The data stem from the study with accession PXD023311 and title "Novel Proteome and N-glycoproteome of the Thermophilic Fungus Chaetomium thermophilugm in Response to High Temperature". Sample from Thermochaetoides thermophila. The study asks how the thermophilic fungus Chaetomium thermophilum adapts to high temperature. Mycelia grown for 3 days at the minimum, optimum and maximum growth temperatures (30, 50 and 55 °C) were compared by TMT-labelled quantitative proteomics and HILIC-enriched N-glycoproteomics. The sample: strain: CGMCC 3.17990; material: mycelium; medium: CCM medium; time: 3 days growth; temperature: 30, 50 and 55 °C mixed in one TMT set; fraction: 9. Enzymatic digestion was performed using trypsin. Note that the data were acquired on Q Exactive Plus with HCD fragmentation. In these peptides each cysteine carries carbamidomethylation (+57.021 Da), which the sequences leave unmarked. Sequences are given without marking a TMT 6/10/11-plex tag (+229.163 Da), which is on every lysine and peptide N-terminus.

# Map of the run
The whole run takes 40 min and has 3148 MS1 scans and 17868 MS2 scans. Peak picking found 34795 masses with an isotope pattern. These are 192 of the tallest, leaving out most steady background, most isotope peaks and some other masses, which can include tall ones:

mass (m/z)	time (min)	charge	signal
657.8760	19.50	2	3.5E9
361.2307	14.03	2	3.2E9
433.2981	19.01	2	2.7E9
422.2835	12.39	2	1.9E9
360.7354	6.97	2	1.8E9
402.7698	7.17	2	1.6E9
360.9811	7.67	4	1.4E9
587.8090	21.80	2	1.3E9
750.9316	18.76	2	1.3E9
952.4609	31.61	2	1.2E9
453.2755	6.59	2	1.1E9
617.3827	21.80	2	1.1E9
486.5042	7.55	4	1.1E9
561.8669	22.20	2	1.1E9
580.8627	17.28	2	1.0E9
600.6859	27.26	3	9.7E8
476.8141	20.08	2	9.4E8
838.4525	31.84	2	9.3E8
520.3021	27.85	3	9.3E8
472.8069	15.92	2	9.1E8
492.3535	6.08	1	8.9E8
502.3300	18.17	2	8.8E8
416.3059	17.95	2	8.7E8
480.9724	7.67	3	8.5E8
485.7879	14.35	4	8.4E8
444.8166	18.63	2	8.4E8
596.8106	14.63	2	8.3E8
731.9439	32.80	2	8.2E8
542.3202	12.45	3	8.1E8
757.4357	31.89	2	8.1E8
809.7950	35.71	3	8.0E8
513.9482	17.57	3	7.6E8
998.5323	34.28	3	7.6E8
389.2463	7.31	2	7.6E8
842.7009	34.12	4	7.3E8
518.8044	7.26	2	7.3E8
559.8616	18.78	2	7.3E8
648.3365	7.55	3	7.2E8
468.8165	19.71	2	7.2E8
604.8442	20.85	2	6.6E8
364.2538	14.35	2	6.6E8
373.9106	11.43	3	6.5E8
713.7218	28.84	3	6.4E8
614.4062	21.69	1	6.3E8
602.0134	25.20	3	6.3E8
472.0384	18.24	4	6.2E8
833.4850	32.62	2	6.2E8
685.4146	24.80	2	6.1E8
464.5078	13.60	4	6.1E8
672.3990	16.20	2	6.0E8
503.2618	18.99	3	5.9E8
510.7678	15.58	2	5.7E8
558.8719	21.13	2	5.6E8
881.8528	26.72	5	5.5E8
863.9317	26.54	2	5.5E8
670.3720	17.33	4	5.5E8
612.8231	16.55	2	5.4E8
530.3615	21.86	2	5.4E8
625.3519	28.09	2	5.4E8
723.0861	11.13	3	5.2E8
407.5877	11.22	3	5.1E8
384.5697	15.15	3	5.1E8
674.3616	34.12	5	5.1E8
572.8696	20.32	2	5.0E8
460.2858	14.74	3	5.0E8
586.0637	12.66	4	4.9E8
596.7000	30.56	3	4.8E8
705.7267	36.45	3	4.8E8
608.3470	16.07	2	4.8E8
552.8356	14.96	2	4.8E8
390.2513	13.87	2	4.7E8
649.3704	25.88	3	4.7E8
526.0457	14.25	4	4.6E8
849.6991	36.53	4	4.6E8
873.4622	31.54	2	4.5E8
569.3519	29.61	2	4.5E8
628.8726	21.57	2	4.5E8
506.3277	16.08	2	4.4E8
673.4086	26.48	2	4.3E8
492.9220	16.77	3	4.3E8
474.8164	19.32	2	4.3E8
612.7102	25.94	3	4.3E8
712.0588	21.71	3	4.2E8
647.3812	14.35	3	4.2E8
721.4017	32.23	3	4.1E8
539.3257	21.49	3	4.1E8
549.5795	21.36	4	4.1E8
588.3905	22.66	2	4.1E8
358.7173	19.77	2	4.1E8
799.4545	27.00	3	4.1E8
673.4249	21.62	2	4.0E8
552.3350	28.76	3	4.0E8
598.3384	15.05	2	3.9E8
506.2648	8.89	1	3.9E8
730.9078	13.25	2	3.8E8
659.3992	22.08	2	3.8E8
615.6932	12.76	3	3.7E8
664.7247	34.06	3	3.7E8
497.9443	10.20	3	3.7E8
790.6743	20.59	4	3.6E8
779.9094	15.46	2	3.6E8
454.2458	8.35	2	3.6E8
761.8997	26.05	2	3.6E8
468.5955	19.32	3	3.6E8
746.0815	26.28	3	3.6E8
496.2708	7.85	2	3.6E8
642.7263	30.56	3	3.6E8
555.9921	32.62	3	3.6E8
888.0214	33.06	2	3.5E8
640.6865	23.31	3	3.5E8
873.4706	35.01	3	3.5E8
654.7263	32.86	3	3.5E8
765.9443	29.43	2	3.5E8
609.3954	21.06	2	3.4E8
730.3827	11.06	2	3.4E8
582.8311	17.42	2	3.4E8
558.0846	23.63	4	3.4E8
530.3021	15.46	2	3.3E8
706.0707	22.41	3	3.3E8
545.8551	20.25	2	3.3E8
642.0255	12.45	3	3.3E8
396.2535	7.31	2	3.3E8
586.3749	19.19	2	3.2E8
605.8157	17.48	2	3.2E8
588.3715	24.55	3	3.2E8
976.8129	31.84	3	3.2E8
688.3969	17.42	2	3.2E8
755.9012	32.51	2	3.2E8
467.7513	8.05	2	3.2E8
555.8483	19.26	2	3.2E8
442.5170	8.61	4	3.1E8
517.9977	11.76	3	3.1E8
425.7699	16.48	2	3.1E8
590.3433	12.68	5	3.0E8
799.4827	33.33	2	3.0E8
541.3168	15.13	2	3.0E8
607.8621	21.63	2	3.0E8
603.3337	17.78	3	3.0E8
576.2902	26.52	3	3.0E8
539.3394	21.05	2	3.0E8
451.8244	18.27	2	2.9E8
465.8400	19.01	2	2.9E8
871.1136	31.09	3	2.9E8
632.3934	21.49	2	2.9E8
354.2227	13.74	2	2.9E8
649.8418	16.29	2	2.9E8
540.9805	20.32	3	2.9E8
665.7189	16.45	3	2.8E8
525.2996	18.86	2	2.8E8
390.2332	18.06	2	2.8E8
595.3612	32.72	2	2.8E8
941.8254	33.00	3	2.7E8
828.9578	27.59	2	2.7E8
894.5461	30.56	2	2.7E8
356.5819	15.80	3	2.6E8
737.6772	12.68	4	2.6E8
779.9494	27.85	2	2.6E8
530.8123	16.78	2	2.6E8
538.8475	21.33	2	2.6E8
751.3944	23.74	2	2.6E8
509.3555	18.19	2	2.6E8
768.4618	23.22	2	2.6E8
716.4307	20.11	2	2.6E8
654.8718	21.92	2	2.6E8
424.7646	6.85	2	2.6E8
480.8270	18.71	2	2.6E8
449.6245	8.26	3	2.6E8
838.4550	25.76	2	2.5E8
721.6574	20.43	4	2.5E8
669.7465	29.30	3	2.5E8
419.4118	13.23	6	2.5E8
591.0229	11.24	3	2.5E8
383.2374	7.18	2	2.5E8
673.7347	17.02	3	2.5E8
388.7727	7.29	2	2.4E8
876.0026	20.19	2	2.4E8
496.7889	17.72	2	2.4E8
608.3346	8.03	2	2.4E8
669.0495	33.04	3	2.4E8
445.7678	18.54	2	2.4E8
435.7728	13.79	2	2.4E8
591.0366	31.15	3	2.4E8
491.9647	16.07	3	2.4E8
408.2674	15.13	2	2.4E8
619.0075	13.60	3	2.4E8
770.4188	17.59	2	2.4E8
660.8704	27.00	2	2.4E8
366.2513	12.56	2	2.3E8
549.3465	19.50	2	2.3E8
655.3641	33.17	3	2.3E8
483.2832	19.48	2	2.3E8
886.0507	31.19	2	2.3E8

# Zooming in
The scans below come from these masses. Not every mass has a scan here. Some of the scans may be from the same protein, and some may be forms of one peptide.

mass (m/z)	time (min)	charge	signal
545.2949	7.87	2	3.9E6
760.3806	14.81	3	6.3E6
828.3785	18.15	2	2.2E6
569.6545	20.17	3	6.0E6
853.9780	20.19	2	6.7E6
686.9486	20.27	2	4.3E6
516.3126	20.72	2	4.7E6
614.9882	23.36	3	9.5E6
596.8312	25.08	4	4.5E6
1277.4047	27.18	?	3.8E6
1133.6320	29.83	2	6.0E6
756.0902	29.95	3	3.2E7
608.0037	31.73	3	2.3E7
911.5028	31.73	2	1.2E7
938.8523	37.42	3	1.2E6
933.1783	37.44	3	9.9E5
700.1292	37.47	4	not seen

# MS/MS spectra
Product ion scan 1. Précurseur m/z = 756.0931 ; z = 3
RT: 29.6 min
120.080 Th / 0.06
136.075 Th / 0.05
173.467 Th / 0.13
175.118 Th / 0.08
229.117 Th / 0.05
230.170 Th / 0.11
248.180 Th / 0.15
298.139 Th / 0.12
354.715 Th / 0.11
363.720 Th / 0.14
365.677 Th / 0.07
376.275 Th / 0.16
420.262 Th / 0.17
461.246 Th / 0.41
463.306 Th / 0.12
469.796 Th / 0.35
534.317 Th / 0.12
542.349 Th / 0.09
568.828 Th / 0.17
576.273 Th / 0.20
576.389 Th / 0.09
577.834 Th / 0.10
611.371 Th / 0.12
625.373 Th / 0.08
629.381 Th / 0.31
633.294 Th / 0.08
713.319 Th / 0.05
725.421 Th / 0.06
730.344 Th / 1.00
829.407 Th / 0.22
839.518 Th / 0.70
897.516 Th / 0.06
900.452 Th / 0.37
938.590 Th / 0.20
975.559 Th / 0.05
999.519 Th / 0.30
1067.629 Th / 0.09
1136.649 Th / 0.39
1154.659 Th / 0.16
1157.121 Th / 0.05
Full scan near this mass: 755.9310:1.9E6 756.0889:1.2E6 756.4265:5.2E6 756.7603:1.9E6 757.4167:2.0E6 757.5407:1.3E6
Interpretation: LAQSPLVESIVAVPGN[Deamidated]GGTAR
Estimated confidence: almost certain, 99%
Lower-ranked matches: nothing close
Fragment annotation: [(175.118, "y1"), (229.117, "int(VE)"), (230.170, "intact tag"), (365.677, "y8++"), (461.246, "y5"), (542.349, "b3"), (576.273, "y6"), (611.371, "b4-H2O"), (629.381, "b4"), (633.294, "y7"), (713.319, "y8-NH3"), (730.344, "y8"), (839.518, "b6"), (900.452, "y10"), (938.590, "b7"), (999.519, "y11"), (1067.629, "b8"), (1136.649, "b9-H2O"), (1154.659, "b9")]

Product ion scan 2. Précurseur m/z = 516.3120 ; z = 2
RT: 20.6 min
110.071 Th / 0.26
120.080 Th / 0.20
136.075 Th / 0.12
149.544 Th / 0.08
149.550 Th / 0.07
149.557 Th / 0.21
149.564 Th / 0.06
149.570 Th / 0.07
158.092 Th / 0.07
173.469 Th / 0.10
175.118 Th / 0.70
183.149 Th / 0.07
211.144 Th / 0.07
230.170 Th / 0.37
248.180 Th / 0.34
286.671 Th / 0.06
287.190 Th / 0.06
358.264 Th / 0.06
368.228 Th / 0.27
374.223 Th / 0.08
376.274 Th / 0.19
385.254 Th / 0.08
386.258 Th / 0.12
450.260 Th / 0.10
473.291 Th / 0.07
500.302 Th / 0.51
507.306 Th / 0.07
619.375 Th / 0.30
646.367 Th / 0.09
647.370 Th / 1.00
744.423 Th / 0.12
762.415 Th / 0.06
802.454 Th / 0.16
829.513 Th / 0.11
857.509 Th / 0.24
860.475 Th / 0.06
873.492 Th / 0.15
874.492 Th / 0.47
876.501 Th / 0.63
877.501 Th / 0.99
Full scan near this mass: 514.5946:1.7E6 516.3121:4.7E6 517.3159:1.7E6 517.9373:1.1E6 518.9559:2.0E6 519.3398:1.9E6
Interpretation: GVNFPIR
Estimated confidence: almost certain, 98%
Lower-ranked matches: nothing close
Fragment annotation: [(120.080, "immonium F"), (158.092, "y1-NH3"), (175.118, "y1"), (183.149, "int(PI-CO)"), (211.144, "int(PI)"), (230.170, "intact tag"), (287.190, "b1"), (358.264, "a2"), (368.228, "y3-NH3"), (385.254, "y3"), (386.258, "b2"), (500.302, "b3"), (507.306, "prec-H2O++"), (619.375, "a4"), (646.367, "y5"), (647.370, "b4"), (744.423, "b5"), (829.513, "a6"), (857.509, "b6")]

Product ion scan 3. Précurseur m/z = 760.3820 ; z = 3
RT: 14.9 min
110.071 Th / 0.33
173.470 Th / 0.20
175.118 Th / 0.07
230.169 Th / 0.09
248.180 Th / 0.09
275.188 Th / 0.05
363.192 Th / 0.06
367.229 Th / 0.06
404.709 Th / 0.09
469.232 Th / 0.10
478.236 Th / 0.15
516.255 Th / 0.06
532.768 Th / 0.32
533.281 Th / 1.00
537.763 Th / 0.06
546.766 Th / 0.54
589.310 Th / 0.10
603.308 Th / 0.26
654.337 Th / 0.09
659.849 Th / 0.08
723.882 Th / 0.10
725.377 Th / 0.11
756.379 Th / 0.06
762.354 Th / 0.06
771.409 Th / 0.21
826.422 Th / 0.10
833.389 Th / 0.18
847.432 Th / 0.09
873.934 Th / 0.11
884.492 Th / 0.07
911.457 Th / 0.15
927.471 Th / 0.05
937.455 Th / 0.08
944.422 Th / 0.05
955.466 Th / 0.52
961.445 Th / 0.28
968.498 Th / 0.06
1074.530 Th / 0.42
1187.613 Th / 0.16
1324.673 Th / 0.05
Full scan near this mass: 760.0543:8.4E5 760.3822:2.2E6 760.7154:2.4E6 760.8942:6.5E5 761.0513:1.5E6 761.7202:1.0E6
Interpretation: GTHEATEHLLQANDPNFR
Estimated confidence: almost certain, 99%
Lower-ranked matches: nothing close
Fragment annotation: [(110.071, "immonium H"), (175.118, "y1"), (230.169, "intact tag"), (363.192, "b5++"), (404.709, "b6-H2O++"), (469.232, "b7-H2O++"), (478.236, "b7++"), (516.255, "y4-NH3"), (533.281, "y4"), (546.766, "b8++"), (603.308, "b9++"), (654.337, "b4"), (659.849, "b10++"), (723.882, "b11++"), (725.377, "b5"), (762.354, "y6"), (826.422, "b6"), (833.389, "y7"), (873.934, "b14++"), (927.471, "a7"), (937.455, "b7-H2O"), (944.422, "y8-NH3"), (955.466, "b7"), (961.445, "y8"), (1074.530, "y9"), (1187.613, "y10"), (1324.673, "y11")]

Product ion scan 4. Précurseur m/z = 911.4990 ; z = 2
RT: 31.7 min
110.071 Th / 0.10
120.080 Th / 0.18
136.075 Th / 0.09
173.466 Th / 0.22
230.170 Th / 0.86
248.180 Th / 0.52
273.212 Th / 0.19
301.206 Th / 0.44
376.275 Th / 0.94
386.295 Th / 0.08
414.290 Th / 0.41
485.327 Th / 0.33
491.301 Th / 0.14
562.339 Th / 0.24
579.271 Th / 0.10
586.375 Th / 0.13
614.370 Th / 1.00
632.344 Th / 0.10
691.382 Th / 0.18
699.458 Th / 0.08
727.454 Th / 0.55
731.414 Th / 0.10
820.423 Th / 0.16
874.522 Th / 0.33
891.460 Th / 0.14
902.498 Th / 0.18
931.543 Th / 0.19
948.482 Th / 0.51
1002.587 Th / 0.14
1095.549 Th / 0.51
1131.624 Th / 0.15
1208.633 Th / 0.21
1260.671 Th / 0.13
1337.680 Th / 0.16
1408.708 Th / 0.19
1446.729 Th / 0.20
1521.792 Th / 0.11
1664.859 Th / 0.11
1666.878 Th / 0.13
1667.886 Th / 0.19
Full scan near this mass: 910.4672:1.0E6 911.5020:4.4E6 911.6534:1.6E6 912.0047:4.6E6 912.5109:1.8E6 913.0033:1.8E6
Interpretation: ALAEIFGAEEADK
Estimated confidence: almost certain, 99%
Lower-ranked matches: nothing close
Fragment annotation: [(120.080, "immonium F"), (230.170, "intact tag"), (273.212, "a1"), (301.206, "b1"), (376.275, "y1"), (386.295, "a2"), (414.290, "b2"), (485.327, "b3"), (491.301, "y2"), (562.339, "y3"), (586.375, "a4"), (614.370, "b4"), (691.382, "y4"), (699.458, "a5"), (727.454, "b5"), (820.423, "y5"), (874.522, "b6"), (891.460, "y6"), (902.498, "prec-H2O++"), (931.543, "b7"), (948.482, "y7"), (1002.587, "b8"), (1095.549, "y8"), (1131.624, "b9"), (1208.633, "y9"), (1260.671, "b10"), (1337.680, "y10"), (1408.708, "y11"), (1446.729, "b12"), (1521.792, "y12")]

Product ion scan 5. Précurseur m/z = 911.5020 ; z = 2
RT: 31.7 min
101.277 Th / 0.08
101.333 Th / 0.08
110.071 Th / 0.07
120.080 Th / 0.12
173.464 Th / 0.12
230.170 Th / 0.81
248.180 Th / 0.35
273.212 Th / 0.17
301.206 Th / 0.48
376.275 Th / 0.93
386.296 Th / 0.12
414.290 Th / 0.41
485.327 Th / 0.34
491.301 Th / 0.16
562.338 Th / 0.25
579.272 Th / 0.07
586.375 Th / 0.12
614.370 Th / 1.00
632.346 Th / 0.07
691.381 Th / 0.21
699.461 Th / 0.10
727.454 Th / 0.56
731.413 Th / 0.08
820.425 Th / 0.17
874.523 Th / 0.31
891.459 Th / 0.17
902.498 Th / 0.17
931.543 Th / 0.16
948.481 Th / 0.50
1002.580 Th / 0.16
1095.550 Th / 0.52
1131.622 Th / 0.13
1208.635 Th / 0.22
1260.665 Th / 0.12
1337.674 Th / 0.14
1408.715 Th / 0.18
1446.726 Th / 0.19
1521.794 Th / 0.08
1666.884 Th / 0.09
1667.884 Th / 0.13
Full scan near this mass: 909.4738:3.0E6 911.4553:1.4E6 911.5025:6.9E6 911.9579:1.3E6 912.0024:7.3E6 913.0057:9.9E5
The same precursor as scan 4 and at about the same time. Recurring here: scan 4's y5, y6, y7, y8, y9, y10, y11 and y12.
Interpretation: ALAEIFGAEEADK
Estimated confidence: almost certain, 99%
Lower-ranked matches: nothing close
Fragment annotation: [(120.080, "immonium F"), (230.170, "intact tag"), (273.212, "a1"), (301.206, "b1"), (376.275, "y1"), (386.296, "a2"), (414.290, "b2"), (485.327, "b3"), (491.301, "y2"), (562.338, "y3"), (586.375, "a4"), (614.370, "b4"), (691.381, "y4"), (699.461, "a5"), (727.454, "b5"), (820.425, "y5"), (874.523, "b6"), (891.459, "y6"), (902.498, "prec-H2O++"), (931.543, "b7"), (948.481, "y7"), (1002.580, "b8"), (1095.550, "y8"), (1131.622, "b9"), (1208.635, "y9"), (1260.665, "b10"), (1337.674, "y10"), (1408.715, "y11"), (1446.726, "b12"), (1521.794, "y12")]

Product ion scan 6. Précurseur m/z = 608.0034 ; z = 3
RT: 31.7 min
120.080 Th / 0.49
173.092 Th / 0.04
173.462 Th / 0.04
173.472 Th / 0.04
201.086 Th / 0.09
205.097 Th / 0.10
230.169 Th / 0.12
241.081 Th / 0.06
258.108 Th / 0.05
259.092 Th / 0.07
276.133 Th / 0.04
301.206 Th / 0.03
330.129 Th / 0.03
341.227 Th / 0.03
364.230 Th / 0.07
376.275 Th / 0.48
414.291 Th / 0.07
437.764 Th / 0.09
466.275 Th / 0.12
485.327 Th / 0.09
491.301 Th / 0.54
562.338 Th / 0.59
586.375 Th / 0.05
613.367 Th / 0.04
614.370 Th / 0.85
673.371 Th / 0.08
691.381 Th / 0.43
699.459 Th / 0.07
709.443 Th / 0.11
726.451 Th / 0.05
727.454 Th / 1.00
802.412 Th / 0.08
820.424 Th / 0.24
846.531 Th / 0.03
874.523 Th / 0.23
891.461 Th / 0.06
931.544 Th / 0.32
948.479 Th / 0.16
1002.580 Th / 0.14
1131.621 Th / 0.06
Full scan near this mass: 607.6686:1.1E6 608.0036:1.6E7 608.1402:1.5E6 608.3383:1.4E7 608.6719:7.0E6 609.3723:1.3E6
The same neutral mass as scan 5, in a different charge state and at about the same time. Recurring here: scan 5's b9, y1, y2, y3, y4, y5, y6 and y7.
Interpretation: ALAEIFGAEEADK
Estimated confidence: almost certain, 99%
Lower-ranked matches: nothing close
Fragment annotation: [(120.080, "immonium F"), (173.092, "int(AE-CO)"), (201.086, "int(AE)"), (205.097, "int(FG)"), (230.169, "intact tag"), (241.081, "int(EE-H2O)"), (258.108, "int(GAE)"), (259.092, "int(EE)"), (276.133, "int(FGA)"), (301.206, "b1"), (330.129, "int(AEE)"), (376.275, "y1"), (414.291, "b2"), (485.327, "b3"), (491.301, "y2"), (562.338, "y3"), (586.375, "a4"), (614.370, "b4"), (673.371, "y4-H2O"), (691.381, "y4"), (699.459, "a5"), (709.443, "b5-H2O"), (727.454, "b5"), (802.412, "y5-H2O"), (820.424, "y5"), (846.531, "a6"), (874.523, "b6"), (891.461, "y6"), (931.544, "b7"), (948.479, "y7"), (1002.580, "b8"), (1131.621, "b9")]

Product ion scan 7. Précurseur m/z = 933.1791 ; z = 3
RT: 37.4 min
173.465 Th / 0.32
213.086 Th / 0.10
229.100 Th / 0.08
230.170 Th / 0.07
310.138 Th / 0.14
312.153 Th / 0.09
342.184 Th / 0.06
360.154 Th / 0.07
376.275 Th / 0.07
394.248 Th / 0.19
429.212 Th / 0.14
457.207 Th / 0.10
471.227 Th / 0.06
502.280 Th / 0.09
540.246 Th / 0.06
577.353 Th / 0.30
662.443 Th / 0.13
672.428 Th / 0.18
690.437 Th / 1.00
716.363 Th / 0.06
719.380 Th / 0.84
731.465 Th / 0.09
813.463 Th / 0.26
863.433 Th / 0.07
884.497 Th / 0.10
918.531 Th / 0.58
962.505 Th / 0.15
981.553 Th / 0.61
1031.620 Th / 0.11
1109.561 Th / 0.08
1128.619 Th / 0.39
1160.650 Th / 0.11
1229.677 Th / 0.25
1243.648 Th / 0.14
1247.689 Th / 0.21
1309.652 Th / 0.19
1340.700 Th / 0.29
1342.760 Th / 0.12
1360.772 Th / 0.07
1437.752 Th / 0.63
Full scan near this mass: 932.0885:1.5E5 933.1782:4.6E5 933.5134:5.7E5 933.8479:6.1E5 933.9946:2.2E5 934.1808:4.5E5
Interpretation: LFSIPMLESLPPDFPAPTLPVMR
Estimated confidence: almost certain, 99%
Lower-ranked matches: nothing close
Fragment annotation: [(213.086, "int(PD)"), (229.100, "int(PM)"), (230.170, "intact tag"), (310.138, "int(PPD)"), (342.184, "int(IPM)"), (360.154, "int(PDF)"), (457.207, "int(PPDF)"), (471.227, "int(PMLE)"), (502.280, "y4"), (577.353, "b3"), (662.443, "a4"), (672.428, "b4-H2O"), (690.437, "b4"), (719.380, "y13++"), (813.463, "y7"), (884.497, "y8"), (918.531, "b6"), (981.553, "y9"), (1031.620, "b7"), (1128.619, "y10"), (1160.650, "b8"), (1229.677, "b9-H2O"), (1243.648, "y11"), (1247.689, "b9"), (1340.700, "y12"), (1342.760, "b10-H2O"), (1360.772, "b10"), (1437.752, "y13")]

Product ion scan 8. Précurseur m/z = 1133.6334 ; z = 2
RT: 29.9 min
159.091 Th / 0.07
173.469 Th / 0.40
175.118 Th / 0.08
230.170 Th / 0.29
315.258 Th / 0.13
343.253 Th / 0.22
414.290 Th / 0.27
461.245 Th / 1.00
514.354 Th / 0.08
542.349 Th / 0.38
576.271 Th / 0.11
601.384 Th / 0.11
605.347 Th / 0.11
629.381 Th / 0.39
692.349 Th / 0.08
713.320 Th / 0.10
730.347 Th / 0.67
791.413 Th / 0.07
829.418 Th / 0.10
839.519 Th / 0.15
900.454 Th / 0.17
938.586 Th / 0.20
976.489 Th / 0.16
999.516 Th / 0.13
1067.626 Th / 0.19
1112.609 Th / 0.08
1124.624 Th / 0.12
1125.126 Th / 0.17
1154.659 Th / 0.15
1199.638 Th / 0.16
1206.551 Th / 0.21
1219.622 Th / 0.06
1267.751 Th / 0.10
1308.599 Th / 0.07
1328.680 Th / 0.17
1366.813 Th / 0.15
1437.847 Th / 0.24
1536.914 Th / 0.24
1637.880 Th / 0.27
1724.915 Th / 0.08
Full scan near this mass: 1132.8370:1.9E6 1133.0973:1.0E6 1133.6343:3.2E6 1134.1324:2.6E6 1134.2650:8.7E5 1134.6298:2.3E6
Same neutral mass as scan 1, in a different charge state and at about the same time. Recurring here: that scan's b8, b9, y1, y5, y6, y8, y10 and y11.
Interpretation: LAQSPLVESIVAVPGN[Deamidated]GGTAR
Estimated confidence: almost certain, 99%
Lower-ranked matches: nothing close
Fragment annotation: [(175.118, "y1"), (230.170, "intact tag"), (315.258, "a1"), (343.253, "b1"), (414.290, "b2"), (461.245, "y5"), (514.354, "a3"), (542.349, "b3"), (576.271, "y6"), (601.384, "a4"), (629.381, "b4"), (713.320, "y8-NH3"), (730.347, "y8"), (829.418, "y9"), (839.519, "b6"), (900.454, "y10"), (938.586, "b7"), (999.516, "y11"), (1067.626, "b8"), (1112.609, "y12"), (1124.624, "prec-H2O++"), (1125.126, "prec-NH3++"), (1154.659, "b9"), (1199.638, "y13"), (1267.751, "b10"), (1328.680, "y14"), (1366.813, "b11"), (1437.847, "b12"), (1536.914, "b13"), (1637.880, "y17"), (1724.915, "y18")]

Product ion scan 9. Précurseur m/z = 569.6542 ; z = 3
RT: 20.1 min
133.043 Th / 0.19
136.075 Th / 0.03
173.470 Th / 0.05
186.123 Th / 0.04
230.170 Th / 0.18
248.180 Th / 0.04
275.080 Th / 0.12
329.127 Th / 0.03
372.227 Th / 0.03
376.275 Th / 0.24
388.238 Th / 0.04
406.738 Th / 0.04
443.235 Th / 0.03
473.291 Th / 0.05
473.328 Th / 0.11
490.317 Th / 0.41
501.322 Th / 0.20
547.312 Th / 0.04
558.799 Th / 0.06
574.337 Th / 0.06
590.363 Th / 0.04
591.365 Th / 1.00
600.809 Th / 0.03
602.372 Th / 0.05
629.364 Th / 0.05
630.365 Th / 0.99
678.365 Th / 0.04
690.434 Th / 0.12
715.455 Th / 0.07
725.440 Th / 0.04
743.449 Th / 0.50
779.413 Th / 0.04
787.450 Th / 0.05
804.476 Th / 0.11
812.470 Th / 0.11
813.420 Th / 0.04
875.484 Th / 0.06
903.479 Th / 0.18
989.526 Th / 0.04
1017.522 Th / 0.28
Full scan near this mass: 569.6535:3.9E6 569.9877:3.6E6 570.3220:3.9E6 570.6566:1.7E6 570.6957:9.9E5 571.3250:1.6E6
Interpretation: TGIEICNVTNK
Estimated confidence: almost certain, 99%
Lower-ranked matches: nothing close
Fragment annotation: [(133.043, "immonium C(cam)"), (230.170, "intact tag"), (275.080, "int(CN)"), (376.275, "y1"), (388.238, "b2"), (473.291, "y2-NH3"), (473.328, "a3"), (490.317, "y2"), (501.322, "b3"), (574.337, "y3-NH3"), (591.365, "y3"), (602.372, "a4"), (630.365, "b4"), (690.434, "y4"), (715.455, "a5"), (725.440, "b5-H2O"), (743.449, "b5"), (787.450, "y5-NH3"), (804.476, "y5"), (875.484, "a6"), (903.479, "b6"), (989.526, "a7"), (1017.522, "b7")]

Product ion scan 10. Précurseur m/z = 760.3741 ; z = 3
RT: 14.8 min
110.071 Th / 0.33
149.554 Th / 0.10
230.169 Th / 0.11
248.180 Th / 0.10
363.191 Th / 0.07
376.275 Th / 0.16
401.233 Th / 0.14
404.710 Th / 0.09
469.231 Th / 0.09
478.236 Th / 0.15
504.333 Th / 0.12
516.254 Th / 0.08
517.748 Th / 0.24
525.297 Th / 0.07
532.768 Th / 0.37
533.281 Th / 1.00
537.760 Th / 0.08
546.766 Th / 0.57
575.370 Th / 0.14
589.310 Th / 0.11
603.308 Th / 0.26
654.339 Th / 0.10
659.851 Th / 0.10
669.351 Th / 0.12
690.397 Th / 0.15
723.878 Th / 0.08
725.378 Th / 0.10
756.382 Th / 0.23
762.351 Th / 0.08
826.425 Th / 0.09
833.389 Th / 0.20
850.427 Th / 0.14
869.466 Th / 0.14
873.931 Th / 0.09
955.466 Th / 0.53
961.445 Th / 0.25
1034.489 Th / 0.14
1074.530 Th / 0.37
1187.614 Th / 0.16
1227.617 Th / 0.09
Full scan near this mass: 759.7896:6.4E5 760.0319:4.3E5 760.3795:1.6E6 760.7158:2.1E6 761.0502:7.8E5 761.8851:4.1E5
Same precursor as scan 3 and at about the same time. Shared peaks include scan 3's b11++, b14++, y4, y6, y7, y8, y9 and y10.
Interpretation: GTHEATEHLLQANDPNFR
Estimated confidence: highly likely, 90%
Lower-ranked matches: nothing close
Fragment annotation: [(110.071, "immonium H"), (230.169, "intact tag"), (363.191, "b5++"), (404.710, "b6-H2O++"), (469.231, "b7-H2O++"), (478.236, "b7++"), (516.254, "y4-NH3"), (525.297, "b3"), (533.281, "y4"), (546.766, "b8++"), (603.308, "b9++"), (654.339, "b4"), (659.851, "b10++"), (723.878, "b11++"), (725.378, "b5"), (762.351, "y6"), (826.425, "b6"), (833.389, "y7"), (873.931, "b14++"), (955.466, "b7"), (961.445, "y8"), (1074.530, "y9"), (1187.614, "y10")]

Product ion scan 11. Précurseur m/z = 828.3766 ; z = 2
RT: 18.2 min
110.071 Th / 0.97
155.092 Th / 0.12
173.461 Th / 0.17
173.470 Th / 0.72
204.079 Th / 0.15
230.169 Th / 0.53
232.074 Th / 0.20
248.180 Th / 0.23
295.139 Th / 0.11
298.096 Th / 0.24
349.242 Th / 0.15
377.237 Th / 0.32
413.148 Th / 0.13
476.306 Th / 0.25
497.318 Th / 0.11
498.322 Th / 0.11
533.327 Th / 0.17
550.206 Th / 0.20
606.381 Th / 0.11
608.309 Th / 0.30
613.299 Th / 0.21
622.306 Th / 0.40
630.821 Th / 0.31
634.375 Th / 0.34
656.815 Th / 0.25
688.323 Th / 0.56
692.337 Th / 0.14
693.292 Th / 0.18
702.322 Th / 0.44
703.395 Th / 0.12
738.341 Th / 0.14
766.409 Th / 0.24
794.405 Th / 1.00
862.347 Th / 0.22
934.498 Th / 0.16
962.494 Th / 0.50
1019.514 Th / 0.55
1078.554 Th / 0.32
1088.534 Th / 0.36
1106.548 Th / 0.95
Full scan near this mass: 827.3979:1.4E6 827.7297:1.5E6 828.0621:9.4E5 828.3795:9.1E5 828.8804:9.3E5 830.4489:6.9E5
Interpretation: FVGTCPAGSHCAY
Estimated confidence: almost certain, 99%
Lower-ranked matches: nothing close
Fragment annotation: [(110.071, "immonium H"), (204.079, "int(CA-CO)"), (230.169, "intact tag"), (232.074, "int(CA)"), (298.096, "int(HC)"), (349.242, "a1"), (377.237, "b1"), (413.148, "y3"), (476.306, "b2"), (533.327, "b3"), (550.206, "y4"), (606.381, "a4"), (613.299, "b10-H2O++"), (622.306, "b10++"), (634.375, "b4"), (702.322, "b11++"), (766.409, "a5"), (794.405, "b5"), (862.347, "y8"), (934.498, "a7"), (962.494, "b7"), (1019.514, "b8"), (1078.554, "a9"), (1088.534, "b9-H2O"), (1106.548, "b9")]

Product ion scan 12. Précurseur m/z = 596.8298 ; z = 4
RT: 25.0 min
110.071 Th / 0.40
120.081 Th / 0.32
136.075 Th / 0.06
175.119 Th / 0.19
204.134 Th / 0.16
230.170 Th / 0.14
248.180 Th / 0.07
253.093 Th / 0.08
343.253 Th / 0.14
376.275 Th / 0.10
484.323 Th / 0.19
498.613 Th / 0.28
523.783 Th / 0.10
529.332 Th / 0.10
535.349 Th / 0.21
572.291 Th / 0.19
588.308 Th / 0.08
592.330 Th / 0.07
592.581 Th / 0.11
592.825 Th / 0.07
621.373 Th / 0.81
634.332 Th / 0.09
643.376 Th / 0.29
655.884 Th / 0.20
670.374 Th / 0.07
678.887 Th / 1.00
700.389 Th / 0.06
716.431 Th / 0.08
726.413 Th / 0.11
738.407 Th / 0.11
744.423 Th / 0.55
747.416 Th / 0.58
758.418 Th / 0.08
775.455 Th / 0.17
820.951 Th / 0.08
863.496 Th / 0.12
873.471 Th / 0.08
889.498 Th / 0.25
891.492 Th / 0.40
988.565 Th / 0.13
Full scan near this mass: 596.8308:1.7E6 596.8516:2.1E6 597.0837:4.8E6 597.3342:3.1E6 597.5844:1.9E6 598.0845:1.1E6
Interpretation: LWNTFHDGDKVEPIVR
Estimated confidence: almost certain, 99%
Lower-ranked matches: nothing close
Fragment annotation: [(110.071, "immonium H"), (120.081, "immonium F"), (175.119, "y1"), (230.170, "intact tag"), (253.093, "int(HD)"), (343.253, "b1"), (484.323, "y4"), (498.613, "y11+++"), (529.332, "b2"), (535.349, "y7++"), (572.291, "b7++"), (592.330, "prec-H2O++++"), (592.581, "prec-NH3++++"), (621.373, "y9++"), (634.332, "b12+++"), (643.376, "b3"), (670.374, "y10-NH3++"), (678.887, "y10++"), (716.431, "a4"), (726.413, "b4-H2O"), (738.407, "y11-H2O++"), (744.423, "b4"), (747.416, "y11++"), (820.951, "y12++"), (863.496, "a5"), (891.492, "b5")]

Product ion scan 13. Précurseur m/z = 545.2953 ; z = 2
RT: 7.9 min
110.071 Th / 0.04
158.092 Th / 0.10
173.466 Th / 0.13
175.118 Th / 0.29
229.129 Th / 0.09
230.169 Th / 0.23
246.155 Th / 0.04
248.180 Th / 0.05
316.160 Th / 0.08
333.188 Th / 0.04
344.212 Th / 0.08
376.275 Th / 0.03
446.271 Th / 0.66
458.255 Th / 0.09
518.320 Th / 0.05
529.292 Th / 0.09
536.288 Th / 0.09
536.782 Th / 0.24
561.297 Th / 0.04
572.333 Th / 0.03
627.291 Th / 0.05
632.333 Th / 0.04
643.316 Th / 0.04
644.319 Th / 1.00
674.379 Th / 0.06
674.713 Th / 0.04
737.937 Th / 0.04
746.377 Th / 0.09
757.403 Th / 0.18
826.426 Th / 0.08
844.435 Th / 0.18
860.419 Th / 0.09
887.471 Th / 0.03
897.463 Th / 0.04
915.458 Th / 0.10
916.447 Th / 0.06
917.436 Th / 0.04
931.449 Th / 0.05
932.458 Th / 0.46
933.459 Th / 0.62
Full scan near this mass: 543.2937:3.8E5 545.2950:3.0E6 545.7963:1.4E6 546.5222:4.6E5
Interpretation: NNADISAR
Estimated confidence: almost certain, 99%
Lower-ranked matches: nothing close
Fragment annotation: [(158.092, "y1-NH3"), (175.118, "y1"), (229.129, "y2-NH3"), (230.169, "intact tag"), (246.155, "y2"), (316.160, "y3-NH3"), (333.188, "y3"), (344.212, "b1"), (446.271, "y4"), (458.255, "b2"), (529.292, "b3"), (536.288, "prec-H2O++"), (536.782, "prec-NH3++"), (561.297, "y5"), (627.291, "b4-NH3"), (632.333, "y6"), (644.319, "b4"), (746.377, "y7"), (757.403, "b5"), (826.426, "b6-H2O"), (844.435, "b6"), (897.463, "b7-H2O")]

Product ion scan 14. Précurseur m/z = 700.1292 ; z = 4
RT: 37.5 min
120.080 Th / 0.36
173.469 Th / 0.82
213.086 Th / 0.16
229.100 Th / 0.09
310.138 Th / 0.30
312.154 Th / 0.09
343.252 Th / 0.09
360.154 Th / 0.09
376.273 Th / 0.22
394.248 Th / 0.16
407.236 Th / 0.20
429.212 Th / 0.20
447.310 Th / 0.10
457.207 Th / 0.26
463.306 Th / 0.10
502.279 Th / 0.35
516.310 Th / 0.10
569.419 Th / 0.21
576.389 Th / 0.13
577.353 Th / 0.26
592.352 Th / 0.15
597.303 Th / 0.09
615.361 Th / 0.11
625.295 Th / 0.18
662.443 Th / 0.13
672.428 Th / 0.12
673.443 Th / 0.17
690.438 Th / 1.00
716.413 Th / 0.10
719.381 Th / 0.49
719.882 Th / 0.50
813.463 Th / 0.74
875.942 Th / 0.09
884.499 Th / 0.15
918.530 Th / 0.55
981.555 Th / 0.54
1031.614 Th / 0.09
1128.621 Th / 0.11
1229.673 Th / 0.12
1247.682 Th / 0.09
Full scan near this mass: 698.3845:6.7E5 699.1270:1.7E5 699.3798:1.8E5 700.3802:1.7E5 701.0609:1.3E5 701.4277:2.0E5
The same neutral mass as scan 7, in a different charge state and at about the same time. Shared peaks include that scan's b7, b9, y4, y7, y8, y9, y10 and y13++.
Interpretation: LFSIPMLESLPPDFPAPTLPVMR
Estimated confidence: highly likely, 90%
Lower-ranked matches: nothing close
Fragment annotation: [(120.080, "immonium F"), (213.086, "int(PD)"), (229.100, "int(PM)"), (310.138, "int(PPD)"), (343.252, "b1"), (360.154, "int(PDF)"), (407.236, "y7++"), (457.207, "int(PPDF)"), (502.279, "y4"), (577.353, "b3"), (615.361, "y5"), (625.295, "int(PPDFPA)"), (662.443, "a4"), (672.428, "b4-H2O"), (690.438, "b4"), (716.413, "y6"), (719.381, "y13++"), (719.882, "y13++ isotope"), (813.463, "y7"), (884.499, "y8"), (918.530, "b6"), (981.555, "y9"), (1031.614, "b7"), (1128.621, "y10"), (1229.673, "b9-H2O"), (1247.682, "b9")]

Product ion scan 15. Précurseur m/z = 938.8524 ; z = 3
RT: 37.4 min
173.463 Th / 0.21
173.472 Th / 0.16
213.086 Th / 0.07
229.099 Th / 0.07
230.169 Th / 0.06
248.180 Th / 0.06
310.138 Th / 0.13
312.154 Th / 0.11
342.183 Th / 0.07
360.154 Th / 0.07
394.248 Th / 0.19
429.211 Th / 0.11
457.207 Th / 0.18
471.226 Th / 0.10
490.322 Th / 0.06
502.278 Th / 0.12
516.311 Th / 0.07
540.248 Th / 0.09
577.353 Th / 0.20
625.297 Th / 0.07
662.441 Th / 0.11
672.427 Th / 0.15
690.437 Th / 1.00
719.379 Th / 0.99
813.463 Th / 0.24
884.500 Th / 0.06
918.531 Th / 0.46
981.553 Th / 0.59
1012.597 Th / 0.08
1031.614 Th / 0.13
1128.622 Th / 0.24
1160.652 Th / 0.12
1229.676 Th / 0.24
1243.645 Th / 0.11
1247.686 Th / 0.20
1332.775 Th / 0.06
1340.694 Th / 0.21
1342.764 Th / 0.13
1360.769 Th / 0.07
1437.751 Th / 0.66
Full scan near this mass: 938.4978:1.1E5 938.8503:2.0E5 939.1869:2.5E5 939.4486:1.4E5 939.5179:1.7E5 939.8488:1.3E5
Interpretation: LFSIPMLESLP[Oxidation]PDFPAPTLPVMR at M+1
Estimated confidence: highly likely, 85%
Lower-ranked matches: something unlisted, less likely, 15%
Fragment annotation: [(213.086, "int(PD)"), (229.099, "int(PM)"), (230.169, "intact tag"), (342.183, "int(IPM)"), (360.154, "int(PDF)"), (457.207, "int(PDFP)"), (471.226, "int(PMLE)"), (490.322, "b2"), (502.278, "y4"), (577.353, "b3"), (625.297, "int(PDFPAP)"), (662.441, "a4"), (672.427, "b4-H2O"), (690.437, "b4"), (813.463, "y7"), (884.500, "y8"), (918.531, "b6"), (981.553, "y9"), (1031.614, "b7"), (1128.622, "y10"), (1160.652, "b8"), (1229.676, "b9-H2O"), (1243.645, "y11"), (1247.686, "b9"), (1332.775, "a10"), (1340.694, "y12"), (1342.764, "b10-H2O"), (1360.769, "b10")]

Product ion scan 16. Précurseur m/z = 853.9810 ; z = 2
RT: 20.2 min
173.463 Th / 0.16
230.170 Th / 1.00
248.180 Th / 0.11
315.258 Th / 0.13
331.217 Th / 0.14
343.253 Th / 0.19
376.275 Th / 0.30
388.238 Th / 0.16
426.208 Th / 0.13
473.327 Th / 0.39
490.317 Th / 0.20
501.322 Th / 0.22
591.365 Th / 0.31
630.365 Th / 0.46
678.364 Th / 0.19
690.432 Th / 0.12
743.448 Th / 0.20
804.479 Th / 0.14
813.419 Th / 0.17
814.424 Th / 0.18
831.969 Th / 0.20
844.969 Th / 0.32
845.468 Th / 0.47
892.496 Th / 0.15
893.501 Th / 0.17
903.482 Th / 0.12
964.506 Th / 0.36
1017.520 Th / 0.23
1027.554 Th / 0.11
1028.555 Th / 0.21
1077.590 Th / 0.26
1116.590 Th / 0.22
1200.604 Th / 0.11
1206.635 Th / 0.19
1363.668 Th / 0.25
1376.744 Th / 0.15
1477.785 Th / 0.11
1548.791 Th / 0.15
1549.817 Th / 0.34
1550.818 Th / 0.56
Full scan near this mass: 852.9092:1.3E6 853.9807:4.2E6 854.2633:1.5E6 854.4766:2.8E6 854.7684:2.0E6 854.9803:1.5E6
Same neutral mass as scan 9, in a different charge state and at about the same time. Recurring here: scan 9's b5, b6, b7, y1, y2, y3, y4 and y5.
Interpretation: TGIEICNVTNK
Estimated confidence: almost certain, 99%
Lower-ranked matches: nothing close
Fragment annotation: [(230.170, "intact tag"), (331.217, "b1"), (376.275, "y1"), (388.238, "b2"), (473.327, "a3"), (490.317, "y2"), (501.322, "b3"), (591.365, "y3"), (630.365, "b4"), (690.432, "y4"), (743.448, "b5"), (804.479, "y5"), (844.969, "prec-H2O++"), (845.468, "prec-NH3++"), (903.482, "b6"), (964.506, "y6"), (1017.520, "b7"), (1077.590, "y7"), (1116.590, "b8"), (1200.604, "b9-NH3"), (1206.635, "y8"), (1376.744, "y10")]

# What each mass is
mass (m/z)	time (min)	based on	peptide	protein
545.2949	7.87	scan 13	NNADISAR	C3H1-type domain-containing protein (G0S2U2)
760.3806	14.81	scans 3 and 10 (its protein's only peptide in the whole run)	GTHEATEHLLQANDPNFR	Uncharacterized protein (G0SDP5) (rests on one peptide)
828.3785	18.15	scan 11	FVGTCPAGSHCAY	C3H1-type domain-containing protein (G0S2U2)
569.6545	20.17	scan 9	TGIEICNVTNK	C3H1-type domain-containing protein (G0S2U2)
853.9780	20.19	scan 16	TGIEICNVTNK	C3H1-type domain-containing protein (G0S2U2)
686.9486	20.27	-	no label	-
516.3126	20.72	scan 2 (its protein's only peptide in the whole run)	GVNFPIR	serine C-palmitoyltransferase (G0S2L1) (rests on one peptide)
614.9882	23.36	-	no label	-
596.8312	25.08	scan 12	LWNTFHDGDKVEPIVR	NAD(P)H-dependent D-xylose reductase-like protein (G0SCE7)
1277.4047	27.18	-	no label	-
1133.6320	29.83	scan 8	LAQSPLVESIVAVPGN[Deamidated]GGTAR	Putative bifunctional purine biosynthetic protein (G0SHI9)
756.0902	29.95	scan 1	LAQSPLVESIVAVPGN[Deamidated]GGTAR	Putative bifunctional purine biosynthetic protein (G0SHI9)
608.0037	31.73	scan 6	ALAEIFGAEEADK	Glutathione S-transferase kappa (G0RZH4)
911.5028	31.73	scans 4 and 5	ALAEIFGAEEADK	Glutathione S-transferase kappa (G0RZH4)
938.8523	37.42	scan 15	LFSIPMLESLP[Oxidation]PDFPAPTLPVMR at M+1	Glutathione S-transferase kappa (G0RZH4)
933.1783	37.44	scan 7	LFSIPMLESLPPDFPAPTLPVMR	Glutathione S-transferase kappa (G0RZH4)
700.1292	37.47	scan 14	LFSIPMLESLPPDFPAPTLPVMR	Glutathione S-transferase kappa (G0RZH4)

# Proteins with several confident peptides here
- Scans 4, 5, 6, 7, 14 and 15: 2 peptides of Glutathione S-transferase kappa (CTHT_0002970, G0RZH4, Chaetomium thermophilum). These scans cover residues 74-96 and 141-153 of its 224 residues.
- Scans 9, 11, 13 and 16: 3 peptides of C3H1-type domain-containing protein (CTHT_0018490, G0S2U2, Chaetomium thermophilum). These scans cover residues 23-30, 49-59 and 140-152 of its 162 residues.